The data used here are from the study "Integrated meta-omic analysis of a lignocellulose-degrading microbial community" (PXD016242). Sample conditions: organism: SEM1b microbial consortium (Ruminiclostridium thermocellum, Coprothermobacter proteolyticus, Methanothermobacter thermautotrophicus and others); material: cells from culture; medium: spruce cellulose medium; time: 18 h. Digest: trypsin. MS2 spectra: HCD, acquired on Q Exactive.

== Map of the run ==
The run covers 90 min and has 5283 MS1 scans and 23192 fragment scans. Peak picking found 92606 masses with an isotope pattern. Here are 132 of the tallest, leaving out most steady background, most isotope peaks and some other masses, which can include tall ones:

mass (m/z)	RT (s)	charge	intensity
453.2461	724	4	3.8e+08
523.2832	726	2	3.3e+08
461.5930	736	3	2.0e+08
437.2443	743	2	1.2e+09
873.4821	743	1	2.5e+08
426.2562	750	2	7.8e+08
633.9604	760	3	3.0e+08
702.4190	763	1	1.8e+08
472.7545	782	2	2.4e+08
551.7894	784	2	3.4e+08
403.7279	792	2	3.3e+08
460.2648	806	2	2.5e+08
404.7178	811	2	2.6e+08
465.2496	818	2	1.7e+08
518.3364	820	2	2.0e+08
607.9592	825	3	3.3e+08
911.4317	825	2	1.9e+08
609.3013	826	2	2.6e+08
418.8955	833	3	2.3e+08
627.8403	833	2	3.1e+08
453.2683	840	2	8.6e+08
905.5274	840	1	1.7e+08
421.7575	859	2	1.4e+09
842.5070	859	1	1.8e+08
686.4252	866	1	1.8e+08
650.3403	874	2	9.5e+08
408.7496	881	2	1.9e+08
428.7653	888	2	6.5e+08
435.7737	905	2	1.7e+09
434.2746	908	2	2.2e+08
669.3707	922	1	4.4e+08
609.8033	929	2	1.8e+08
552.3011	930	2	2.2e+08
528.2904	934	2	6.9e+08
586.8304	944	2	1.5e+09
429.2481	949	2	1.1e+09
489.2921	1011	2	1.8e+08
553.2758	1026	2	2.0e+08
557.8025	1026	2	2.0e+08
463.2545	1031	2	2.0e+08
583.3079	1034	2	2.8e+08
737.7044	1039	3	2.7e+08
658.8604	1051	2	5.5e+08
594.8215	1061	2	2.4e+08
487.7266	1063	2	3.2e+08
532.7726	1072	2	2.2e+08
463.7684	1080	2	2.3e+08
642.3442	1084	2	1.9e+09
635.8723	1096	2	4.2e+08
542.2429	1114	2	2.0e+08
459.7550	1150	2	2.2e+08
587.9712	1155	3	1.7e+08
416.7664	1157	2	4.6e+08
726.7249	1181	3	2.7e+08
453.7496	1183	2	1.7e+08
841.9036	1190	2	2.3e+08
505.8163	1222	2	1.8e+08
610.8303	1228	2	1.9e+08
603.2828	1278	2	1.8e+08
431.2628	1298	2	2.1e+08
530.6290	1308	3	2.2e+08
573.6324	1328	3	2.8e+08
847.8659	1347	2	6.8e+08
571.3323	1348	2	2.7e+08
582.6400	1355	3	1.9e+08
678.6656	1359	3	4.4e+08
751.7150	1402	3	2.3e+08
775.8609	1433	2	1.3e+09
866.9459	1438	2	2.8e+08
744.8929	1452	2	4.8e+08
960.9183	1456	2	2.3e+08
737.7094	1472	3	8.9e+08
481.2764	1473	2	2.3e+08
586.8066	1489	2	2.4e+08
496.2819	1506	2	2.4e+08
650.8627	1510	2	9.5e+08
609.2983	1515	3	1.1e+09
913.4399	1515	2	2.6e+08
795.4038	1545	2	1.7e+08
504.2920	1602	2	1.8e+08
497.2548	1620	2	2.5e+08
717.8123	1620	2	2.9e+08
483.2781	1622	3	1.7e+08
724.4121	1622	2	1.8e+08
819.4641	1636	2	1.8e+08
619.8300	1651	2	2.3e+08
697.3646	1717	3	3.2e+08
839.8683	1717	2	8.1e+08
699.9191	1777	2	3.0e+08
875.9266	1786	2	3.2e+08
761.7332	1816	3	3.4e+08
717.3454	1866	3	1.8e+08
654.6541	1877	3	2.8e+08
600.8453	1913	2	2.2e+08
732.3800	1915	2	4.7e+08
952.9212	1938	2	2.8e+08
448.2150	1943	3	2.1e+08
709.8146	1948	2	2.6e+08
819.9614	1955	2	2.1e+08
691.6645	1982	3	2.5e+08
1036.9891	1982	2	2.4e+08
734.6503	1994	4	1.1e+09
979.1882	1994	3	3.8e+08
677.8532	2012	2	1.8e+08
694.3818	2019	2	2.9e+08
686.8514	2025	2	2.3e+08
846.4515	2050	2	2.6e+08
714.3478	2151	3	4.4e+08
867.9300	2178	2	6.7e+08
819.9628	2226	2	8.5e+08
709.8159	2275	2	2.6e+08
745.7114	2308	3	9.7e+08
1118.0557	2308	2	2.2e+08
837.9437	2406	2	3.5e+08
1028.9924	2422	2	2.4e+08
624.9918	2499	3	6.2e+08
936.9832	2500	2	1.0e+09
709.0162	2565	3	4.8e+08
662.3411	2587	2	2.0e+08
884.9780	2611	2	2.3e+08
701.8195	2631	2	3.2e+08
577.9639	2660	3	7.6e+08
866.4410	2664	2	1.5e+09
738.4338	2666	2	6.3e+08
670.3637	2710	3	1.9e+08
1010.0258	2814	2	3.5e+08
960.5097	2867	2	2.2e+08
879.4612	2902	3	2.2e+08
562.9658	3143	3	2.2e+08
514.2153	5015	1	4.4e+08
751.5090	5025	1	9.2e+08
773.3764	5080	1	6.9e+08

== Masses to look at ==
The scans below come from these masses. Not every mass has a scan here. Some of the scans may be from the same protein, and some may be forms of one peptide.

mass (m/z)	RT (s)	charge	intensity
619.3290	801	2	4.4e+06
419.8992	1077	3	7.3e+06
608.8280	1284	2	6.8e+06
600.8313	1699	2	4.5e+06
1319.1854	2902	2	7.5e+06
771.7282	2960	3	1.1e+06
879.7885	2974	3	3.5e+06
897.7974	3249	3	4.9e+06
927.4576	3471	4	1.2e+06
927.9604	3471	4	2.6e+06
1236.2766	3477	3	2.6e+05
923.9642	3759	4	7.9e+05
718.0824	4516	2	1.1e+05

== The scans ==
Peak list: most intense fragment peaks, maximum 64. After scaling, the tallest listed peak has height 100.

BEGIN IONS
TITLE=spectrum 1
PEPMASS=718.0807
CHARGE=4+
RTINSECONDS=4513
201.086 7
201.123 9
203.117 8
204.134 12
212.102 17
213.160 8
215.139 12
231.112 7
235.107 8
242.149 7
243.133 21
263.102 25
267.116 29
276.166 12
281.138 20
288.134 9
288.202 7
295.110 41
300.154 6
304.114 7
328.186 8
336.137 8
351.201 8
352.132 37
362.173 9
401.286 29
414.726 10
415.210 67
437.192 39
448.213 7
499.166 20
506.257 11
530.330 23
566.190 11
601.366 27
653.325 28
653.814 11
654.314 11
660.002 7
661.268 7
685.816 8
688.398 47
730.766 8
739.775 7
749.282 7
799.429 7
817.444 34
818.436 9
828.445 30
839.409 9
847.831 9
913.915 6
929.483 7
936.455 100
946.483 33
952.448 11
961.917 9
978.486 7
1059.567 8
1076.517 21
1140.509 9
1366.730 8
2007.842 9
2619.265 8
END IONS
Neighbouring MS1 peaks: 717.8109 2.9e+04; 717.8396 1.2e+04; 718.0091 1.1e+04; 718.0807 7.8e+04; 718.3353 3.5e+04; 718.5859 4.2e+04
Leading candidate: none found

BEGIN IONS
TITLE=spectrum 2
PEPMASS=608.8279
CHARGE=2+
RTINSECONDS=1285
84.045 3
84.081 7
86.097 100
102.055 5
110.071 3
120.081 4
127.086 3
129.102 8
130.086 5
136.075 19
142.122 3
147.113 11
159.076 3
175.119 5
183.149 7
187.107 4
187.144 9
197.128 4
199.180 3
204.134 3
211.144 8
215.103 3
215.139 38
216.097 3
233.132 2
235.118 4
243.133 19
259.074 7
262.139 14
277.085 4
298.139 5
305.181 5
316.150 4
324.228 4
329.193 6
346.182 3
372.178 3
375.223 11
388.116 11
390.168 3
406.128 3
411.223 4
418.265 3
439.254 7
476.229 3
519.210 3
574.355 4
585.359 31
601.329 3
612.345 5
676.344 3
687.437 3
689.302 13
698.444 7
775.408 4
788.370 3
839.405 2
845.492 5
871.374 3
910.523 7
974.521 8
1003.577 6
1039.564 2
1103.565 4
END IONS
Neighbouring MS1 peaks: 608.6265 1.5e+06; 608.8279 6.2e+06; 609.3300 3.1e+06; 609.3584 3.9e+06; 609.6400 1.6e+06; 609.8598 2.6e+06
Leading candidate: IEEM[Oxidation]LPIIDK (confidence 0.99)
Source protein: Conserved carboxylase region (Cthe_0701, A3DDA7, Acetivibrio thermocellus)
Identified fragments:
  147.113 y1
  262.139 y2
  375.223 y3
  585.359 y5
  698.444 y6
  974.521 y8
  1103.565 y9
  243.133 b2
  372.178 b3
  519.210 b4
  129.102 y1-18
  130.086 y1-17
  910.523 y8-64
  1039.564 y9-64
  215.139 a2
  183.149 int(LP-28)
  211.144 int(LP)
  259.074 int(EM[Oxidation]-18)
  277.085 int(EM[Oxidation])
  324.228 int(LPI)
  388.116 int(EEM[Oxidation]-18)
  390.168 int(EM[Oxidation]L)
  406.128 int(EEM[Oxidation])
  439.254 int(PIID)
  84.045 imm E-18
  84.081 imm K-17
  86.097 imm L/I
  102.055 imm E

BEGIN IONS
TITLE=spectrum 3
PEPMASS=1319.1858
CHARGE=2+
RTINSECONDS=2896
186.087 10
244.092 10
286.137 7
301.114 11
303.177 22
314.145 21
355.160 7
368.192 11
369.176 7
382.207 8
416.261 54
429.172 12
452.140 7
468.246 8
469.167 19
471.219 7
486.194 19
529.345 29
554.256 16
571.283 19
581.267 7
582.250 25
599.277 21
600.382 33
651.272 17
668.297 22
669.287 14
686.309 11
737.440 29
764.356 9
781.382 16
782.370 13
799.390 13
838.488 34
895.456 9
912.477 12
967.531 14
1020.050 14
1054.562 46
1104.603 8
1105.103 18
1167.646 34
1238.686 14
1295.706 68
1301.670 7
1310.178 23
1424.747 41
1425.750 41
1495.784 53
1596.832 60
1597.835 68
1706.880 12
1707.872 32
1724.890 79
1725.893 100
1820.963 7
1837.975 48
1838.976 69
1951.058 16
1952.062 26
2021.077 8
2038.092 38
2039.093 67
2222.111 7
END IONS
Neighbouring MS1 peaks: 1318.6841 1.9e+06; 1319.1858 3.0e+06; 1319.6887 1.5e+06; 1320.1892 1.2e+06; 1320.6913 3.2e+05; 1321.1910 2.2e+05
Leading candidate: NAQDGISLIQTAEGALDEAHAILQR with an M+3 precursor (confidence 0.98)
Source protein: Flagellin (SAMN05660923_00219, A0A1H2QU08, Tepidimicrobium xylanilyticum)
Identified fragments:
  303.177 y2
  416.261 y3
  529.345 y4
  600.382 y5
  737.440 y6
  186.087 b2
  314.145 b3
  429.172 b4
  486.194 b5
  599.277 b6
  686.309 b7
  799.390 b8
  912.477 b9
  469.167 b5-17
  581.267 b6-18
  582.250 b6-17
  668.297 b7-18
  669.287 b7-17
  781.382 b8-18
  782.370 b8-17
  895.456 b9-17
  571.283 a6
  286.137 int(DGI)
  301.114 int(QDG)

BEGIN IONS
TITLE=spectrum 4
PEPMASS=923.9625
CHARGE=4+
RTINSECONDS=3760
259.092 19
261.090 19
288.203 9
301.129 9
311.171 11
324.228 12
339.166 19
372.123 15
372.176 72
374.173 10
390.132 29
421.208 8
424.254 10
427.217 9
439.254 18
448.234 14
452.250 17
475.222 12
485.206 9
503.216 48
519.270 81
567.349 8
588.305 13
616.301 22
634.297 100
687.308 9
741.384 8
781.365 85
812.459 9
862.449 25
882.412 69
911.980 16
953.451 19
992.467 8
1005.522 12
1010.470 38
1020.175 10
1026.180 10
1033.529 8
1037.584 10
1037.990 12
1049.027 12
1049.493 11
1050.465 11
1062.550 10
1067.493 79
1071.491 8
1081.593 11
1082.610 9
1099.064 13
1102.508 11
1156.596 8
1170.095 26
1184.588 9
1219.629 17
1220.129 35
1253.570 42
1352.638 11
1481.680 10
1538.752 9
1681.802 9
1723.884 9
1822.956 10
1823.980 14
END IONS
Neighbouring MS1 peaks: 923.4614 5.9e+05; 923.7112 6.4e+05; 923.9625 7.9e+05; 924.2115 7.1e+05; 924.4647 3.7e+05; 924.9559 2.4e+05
Leading candidate: IEEMLPIIDKLDEIGYHSLEVWGGATFDAC[Carbamidomethyl]LR with an M+2 precursor (confidence 0.99)
Source protein: Conserved carboxylase region (Cthe_0701, A3DDA7, Acetivibrio thermocellus)
Identified fragments:
  288.203 y2
  448.234 y3
  519.270 y4
  634.297 y5
  781.365 y6
  882.412 y7
  953.451 y8
  1010.470 y9
  1067.493 y10
  1253.570 y11
  1352.638 y12
  1481.680 y13
  1681.802 y15
  372.176 b3
  503.216 b4
  616.301 b5
  1005.522 b17^2+
  1049.027 b18^2+
  1170.095 b20^2+
  1219.629 b21^2+
  992.467 y9-18
  1050.465 y10-17
  485.206 b4-18
  475.222 a4
  588.305 a5
  259.092 int(EE)
  261.090 int(EM)
  301.129 int(YH)
  324.228 int(LPI)
  372.123 int(EEM-18)
  374.173 int(EML)
  390.132 int(EEM)
  439.254 int(PIID)
  567.349 int(PIIDK)
  1220.129 b21^2+ isotope

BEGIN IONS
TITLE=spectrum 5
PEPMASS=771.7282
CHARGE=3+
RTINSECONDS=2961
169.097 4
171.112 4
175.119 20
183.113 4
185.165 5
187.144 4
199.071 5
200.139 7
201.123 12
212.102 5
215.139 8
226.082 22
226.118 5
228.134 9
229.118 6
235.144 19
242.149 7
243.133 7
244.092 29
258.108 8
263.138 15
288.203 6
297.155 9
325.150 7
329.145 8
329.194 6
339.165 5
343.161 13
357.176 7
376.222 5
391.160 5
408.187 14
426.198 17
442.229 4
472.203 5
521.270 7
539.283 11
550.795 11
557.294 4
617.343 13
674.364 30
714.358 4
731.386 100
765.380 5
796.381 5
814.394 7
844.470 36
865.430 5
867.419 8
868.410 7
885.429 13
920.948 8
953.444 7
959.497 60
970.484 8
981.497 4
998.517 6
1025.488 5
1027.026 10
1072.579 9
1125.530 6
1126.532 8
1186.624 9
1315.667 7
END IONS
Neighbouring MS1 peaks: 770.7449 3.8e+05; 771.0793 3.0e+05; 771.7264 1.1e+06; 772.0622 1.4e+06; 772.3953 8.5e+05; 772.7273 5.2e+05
Leading candidate: no confident match

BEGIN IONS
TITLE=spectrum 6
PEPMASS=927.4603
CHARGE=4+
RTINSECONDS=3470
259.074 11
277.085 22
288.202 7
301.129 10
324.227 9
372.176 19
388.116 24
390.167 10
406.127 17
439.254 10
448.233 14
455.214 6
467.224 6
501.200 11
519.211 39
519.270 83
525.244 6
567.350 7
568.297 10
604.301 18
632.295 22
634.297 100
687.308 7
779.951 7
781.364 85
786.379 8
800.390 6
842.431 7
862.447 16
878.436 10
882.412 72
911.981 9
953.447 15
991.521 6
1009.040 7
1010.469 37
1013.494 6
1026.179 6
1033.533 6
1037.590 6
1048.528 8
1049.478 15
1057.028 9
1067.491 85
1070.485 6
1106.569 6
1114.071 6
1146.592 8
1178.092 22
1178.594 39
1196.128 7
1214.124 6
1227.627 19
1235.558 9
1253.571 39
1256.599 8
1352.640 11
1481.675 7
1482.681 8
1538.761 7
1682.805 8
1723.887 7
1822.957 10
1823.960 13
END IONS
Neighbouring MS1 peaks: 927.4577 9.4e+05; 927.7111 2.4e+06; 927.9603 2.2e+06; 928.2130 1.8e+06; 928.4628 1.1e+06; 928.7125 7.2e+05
Leading candidate: IEEM[Oxidation]LPIIDKLDEIGYHSLEVWGGATFDAC[Carbamidomethyl]LR (confidence 0.99)
Source protein: Conserved carboxylase region (Cthe_0701, A3DDA7, Acetivibrio thermocellus)
Identified fragments:
  288.202 y2
  448.233 y3
  519.270 y4
  634.297 y5
  781.364 y6
  882.412 y7
  953.447 y8
  1010.469 y9
  1067.491 y10
  1253.571 y11
  1352.640 y12
  1481.675 y13
  372.176 b3
  519.211 b4
  632.295 b5
  842.431 b7
  1057.028 b18^2+
  1178.092 b20^2+
  1227.627 b21^2+
  1049.478 y10-18
  525.244 y10-18^2+
  1235.558 y11-18
  455.214 b4-64
  501.200 b4-18
  568.297 b5-64
  1538.761 b13-17
  604.301 a5
  259.074 int(EM[Oxidation]-18)
  277.085 int(EM[Oxidation])
  301.129 int(YH)
  324.227 int(LPI)
  388.116 int(EEM[Oxidation]-18)
  390.167 int(EM[Oxidation]L)
  406.127 int(EEM[Oxidation])
  439.254 int(PIID)
  467.224 int(HSLE)
  567.350 int(PIIDK)
  1178.594 b20^2+ isotope
  1482.681 y13 isotope

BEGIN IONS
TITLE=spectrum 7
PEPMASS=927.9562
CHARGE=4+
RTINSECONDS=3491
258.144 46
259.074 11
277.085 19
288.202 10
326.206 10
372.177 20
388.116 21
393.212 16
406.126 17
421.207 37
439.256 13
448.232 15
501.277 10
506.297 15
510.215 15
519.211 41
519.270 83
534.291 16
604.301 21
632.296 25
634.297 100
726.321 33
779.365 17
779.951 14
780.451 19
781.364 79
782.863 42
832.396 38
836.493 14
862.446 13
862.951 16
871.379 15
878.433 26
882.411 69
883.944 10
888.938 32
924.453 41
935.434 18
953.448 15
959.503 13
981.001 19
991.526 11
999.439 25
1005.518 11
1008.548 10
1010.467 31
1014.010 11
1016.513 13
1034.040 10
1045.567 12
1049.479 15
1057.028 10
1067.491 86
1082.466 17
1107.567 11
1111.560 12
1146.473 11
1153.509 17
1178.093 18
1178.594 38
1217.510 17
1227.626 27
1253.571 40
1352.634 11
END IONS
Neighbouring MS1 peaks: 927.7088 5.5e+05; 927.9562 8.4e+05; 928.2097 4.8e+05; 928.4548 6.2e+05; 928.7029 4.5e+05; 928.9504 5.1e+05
Leading candidate: IEEM[Oxidation]LPIIDKLDEIGYHSLEVWGGATFDAC[Carbamidomethyl]LR with an M+2 precursor (confidence 0.90)
Source protein: Conserved carboxylase region (Cthe_0701, A3DDA7, Acetivibrio thermocellus)
Identified fragments:
  288.202 y2
  448.232 y3
  519.270 y4
  634.297 y5
  781.364 y6
  882.411 y7
  953.448 y8
  1010.467 y9
  1067.491 y10
  1253.571 y11
  1352.634 y12
  372.177 b3
  519.211 b4
  632.296 b5
  1057.028 b18^2+
  1178.093 b20^2+
  1227.626 b21^2+
  935.434 y8-18
  1049.479 y10-18
  832.396 y15-18^2+
  604.301 a5
  259.074 int(EM[Oxidation]-18)
  277.085 int(EM[Oxidation])
  388.116 int(EEM[Oxidation]-18)
  406.126 int(EEM[Oxidation])
  439.256 int(PIID)
  1178.594 b20^2+ isotope

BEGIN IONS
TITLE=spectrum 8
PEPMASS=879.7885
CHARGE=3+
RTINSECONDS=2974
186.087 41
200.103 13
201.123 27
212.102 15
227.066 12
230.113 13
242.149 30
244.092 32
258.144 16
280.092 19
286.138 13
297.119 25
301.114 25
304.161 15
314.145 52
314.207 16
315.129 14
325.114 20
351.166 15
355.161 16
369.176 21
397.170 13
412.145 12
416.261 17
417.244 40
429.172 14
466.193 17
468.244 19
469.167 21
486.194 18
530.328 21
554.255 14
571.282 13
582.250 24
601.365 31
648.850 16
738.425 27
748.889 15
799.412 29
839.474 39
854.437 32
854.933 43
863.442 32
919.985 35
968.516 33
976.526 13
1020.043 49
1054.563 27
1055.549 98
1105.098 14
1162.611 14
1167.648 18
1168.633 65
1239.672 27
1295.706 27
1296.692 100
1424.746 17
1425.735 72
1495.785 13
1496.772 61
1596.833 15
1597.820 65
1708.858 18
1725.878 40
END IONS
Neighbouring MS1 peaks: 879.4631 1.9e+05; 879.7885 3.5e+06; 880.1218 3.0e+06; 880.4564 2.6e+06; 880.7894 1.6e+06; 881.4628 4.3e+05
Leading candidate: NAQDGISLIQTAEGALDEAHAILQ[Deamidated]R with an M+2 precursor (confidence 0.80) / something else (confidence 0.20)
Source protein: Flagellin (SAMN05660923_00219, A0A1H2QU08, Tepidimicrobium xylanilyticum), if the peptide is right
Identified fragments:
  304.161 y2
  417.244 y3
  530.328 y4
  601.365 y5
  738.425 y6
  186.087 b2
  314.145 b3
  429.172 b4
  486.194 b5
  297.119 b3-17
  412.145 b4-17
  469.167 b5-17
  582.250 b6-17

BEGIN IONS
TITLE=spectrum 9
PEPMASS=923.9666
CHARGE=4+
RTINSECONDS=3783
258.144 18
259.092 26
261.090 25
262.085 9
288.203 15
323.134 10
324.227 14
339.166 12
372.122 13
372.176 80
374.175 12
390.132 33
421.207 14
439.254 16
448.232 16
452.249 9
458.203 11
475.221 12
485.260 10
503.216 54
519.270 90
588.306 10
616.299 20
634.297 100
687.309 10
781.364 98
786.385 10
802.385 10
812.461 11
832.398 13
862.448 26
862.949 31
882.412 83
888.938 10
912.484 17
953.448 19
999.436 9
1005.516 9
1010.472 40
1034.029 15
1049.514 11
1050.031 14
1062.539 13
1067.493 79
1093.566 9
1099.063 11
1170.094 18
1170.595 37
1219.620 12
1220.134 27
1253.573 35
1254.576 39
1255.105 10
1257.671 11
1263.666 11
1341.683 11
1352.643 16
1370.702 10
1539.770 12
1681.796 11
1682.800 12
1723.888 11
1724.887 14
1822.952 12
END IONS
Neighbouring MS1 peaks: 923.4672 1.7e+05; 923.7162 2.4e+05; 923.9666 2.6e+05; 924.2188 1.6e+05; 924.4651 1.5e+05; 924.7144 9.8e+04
Leading candidate: IEEMLPIIDKLDEIGYHSLEVWGGATFDAC[Carbamidomethyl]LR with an M+2 precursor (confidence 0.99)
Source protein: Conserved carboxylase region (Cthe_0701, A3DDA7, Acetivibrio thermocellus)
Identified fragments:
  288.203 y2
  448.232 y3
  519.270 y4
  634.297 y5
  781.364 y6
  882.412 y7
  953.448 y8
  1010.472 y9
  1067.493 y10
  1253.573 y11
  1352.643 y12
  1681.796 y15
  372.176 b3
  503.216 b4
  616.299 b5
  1005.516 b17^2+
  1170.094 b20^2+
  1219.620 b21^2+
  832.398 y15-18^2+
  475.221 a4
  588.306 a5
  259.092 int(EE)
  261.090 int(EM)
  324.227 int(LPI)
  372.122 int(EEM-18)
  374.175 int(EML)
  390.132 int(EEM)
  439.254 int(PIID)
  1170.595 b20^2+ isotope
  1254.576 y11 isotope
  1682.800 y15 isotope

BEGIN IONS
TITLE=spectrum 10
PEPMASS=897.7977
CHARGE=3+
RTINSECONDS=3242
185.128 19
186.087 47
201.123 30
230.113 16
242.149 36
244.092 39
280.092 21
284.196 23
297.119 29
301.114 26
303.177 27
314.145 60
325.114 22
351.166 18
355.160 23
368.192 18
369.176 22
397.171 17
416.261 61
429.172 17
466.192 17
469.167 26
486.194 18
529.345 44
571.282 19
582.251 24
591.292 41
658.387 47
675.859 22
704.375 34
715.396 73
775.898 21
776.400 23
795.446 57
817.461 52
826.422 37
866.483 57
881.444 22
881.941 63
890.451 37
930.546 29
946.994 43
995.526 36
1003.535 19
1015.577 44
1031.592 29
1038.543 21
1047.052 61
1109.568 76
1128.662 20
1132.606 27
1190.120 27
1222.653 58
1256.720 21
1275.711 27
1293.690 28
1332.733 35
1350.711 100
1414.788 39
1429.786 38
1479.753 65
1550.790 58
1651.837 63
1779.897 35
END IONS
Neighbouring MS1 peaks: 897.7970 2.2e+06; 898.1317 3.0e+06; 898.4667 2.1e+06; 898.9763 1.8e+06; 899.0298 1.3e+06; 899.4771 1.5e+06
Leading candidate: NAQDGISLIQTAEGALDEAH[Carbamidomethyl]AILQR (confidence 0.55) / NAQDGISLIQTAEGALD[Carbamidomethyl]EAHAILQR (confidence 0.10) / NAQDGISLIQTAEGALDE[Carbamidomethyl]AHAILQR (confidence 0.10) / something else (confidence 0.25)
Source protein: Flagellin (SAMN05660923_00219, A0A1H2QU08, Tepidimicrobium xylanilyticum), if the peptide is right
Identified fragments, assuming the first:
  303.177 y2
  416.261 y3
  529.345 y4
  1109.568 y9
  1222.653 y10
  1293.690 y11
  1350.711 y12
  675.859 y12^2+
  1479.753 y13
  1550.790 y14
  775.898 y14^2+
  1651.837 y15
  826.422 y15^2+
  1779.897 y16
  890.451 y16^2+
  946.994 y17^2+
  1003.535 y18^2+
  1047.052 y19^2+
  186.087 b2
  314.145 b3
  429.172 b4
  486.194 b5
  881.444 y16-18^2+
  881.941 y16-17^2+
  1038.543 y19-17^2+
  297.119 b3-17
  469.167 b5-17
  582.251 b6-17
  185.128 int(AL)
  201.123 int(IS)
  230.113 int(QT)
  242.149 int(IQ)
  244.092 int(QD)
  301.114 int(QDG)
  776.400 y14^2+ isotope

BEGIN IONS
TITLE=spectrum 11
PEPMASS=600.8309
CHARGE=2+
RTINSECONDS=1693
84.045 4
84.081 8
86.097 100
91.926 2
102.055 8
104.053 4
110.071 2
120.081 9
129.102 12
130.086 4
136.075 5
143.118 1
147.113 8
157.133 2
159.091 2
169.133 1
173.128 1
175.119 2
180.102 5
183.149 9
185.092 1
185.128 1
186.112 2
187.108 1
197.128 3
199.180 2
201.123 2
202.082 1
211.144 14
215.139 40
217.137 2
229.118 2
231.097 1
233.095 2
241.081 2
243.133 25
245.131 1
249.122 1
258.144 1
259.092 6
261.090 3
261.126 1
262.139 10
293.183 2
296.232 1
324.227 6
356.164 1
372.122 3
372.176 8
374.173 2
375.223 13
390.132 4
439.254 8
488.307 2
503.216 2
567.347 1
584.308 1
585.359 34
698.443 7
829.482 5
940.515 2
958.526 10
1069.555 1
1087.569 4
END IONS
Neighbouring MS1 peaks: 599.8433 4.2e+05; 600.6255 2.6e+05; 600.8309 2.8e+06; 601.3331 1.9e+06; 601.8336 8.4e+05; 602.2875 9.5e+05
Relative to scan 2, this peptide measures about 15.99 Da lighter. The peaks in common include that scan's b2, b3, y1, y2, y3, y5 and y6. Shifted by that mass: scan 2's b4 to 503.216, y8 to 958.526, y9 to 1087.569.
Leading candidate: IEEMLPIIDK (confidence 0.99)
Source protein: Conserved carboxylase region (Cthe_0701, A3DDA7, Acetivibrio thermocellus)
Identified fragments:
  147.113 y1
  262.139 y2
  375.223 y3
  488.307 y4
  585.359 y5
  293.183 y5^2+
  698.443 y6
  829.482 y7
  958.526 y8
  1087.569 y9
  243.133 b2
  372.176 b3
  503.216 b4
  129.102 y1-18
  130.086 y1-17
  567.347 y5-18
  940.515 y8-18
  1069.555 y9-18
  215.139 a2
  183.149 int(LP-28)
  201.123 int(ID-28)
  211.144 int(LP)
  217.137 int(ML-28)
  229.118 int(ID)
  231.097 int(EE-28)
  233.095 int(EM-28)
  241.081 int(EE-18)
  245.131 int(ML)
  259.092 int(EE)
  261.090 int(EM)
  324.227 int(LPI)
  356.164 int(EML-18)
  372.122 int(EEM-18)
  374.173 int(EML)
  390.132 int(EEM)
  439.254 int(PIID)
  84.045 imm E-18
  84.081 imm K-17
  86.097 imm L/I
  102.055 imm E
  104.053 imm M

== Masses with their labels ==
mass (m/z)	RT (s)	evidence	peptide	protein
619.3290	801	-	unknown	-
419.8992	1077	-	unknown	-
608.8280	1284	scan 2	IEEM[Oxidation]LPIIDK	Conserved carboxylase region (A3DDA7)
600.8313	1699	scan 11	IEEMLPIIDK	Conserved carboxylase region (A3DDA7)
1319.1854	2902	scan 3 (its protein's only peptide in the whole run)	NAQDGISLIQTAEGALDEAHAILQR with an M+3 precursor	Flagellin (A0A1H2QU08) (rests on one peptide)
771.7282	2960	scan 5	unknown	-
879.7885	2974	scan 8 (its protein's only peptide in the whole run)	NAQDGISLIQTAEGALDEAHAILQ[Deamidated]R with an M+2 precursor (uncertain)	Flagellin (A0A1H2QU08), if the peptide is right (rests on one peptide)
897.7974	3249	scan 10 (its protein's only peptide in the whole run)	NAQDGISLIQTAEGALDEAH[Carbamidomethyl]AILQR (uncertain)	Flagellin (A0A1H2QU08), if the peptide is right (rests on one peptide)
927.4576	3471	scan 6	IEEM[Oxidation]LPIIDKLDEIGYHSLEVWGGATFDAC[Carbamidomethyl]LR	Conserved carboxylase region (A3DDA7)
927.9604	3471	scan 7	IEEM[Oxidation]LPIIDKLDEIGYHSLEVWGGATFDAC[Carbamidomethyl]LR with an M+2 precursor	Conserved carboxylase region (A3DDA7)
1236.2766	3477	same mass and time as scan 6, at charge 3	IEEM[Oxidation]LPIIDKLDEIGYHSLEVWGGATFDAC[Carbamidomethyl]LR	Conserved carboxylase region (A3DDA7)
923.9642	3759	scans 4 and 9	IEEMLPIIDKLDEIGYHSLEVWGGATFDAC[Carbamidomethyl]LR with an M+2 precursor	Conserved carboxylase region (A3DDA7)
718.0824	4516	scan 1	unknown	-

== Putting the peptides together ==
- Scans 2, 4, 6, 7, 9 and 11: 2 peptides of Conserved carboxylase region (Cthe_0701, A3DDA7, Acetivibrio thermocellus). These scans cover residues 25-56 of its 465 residues.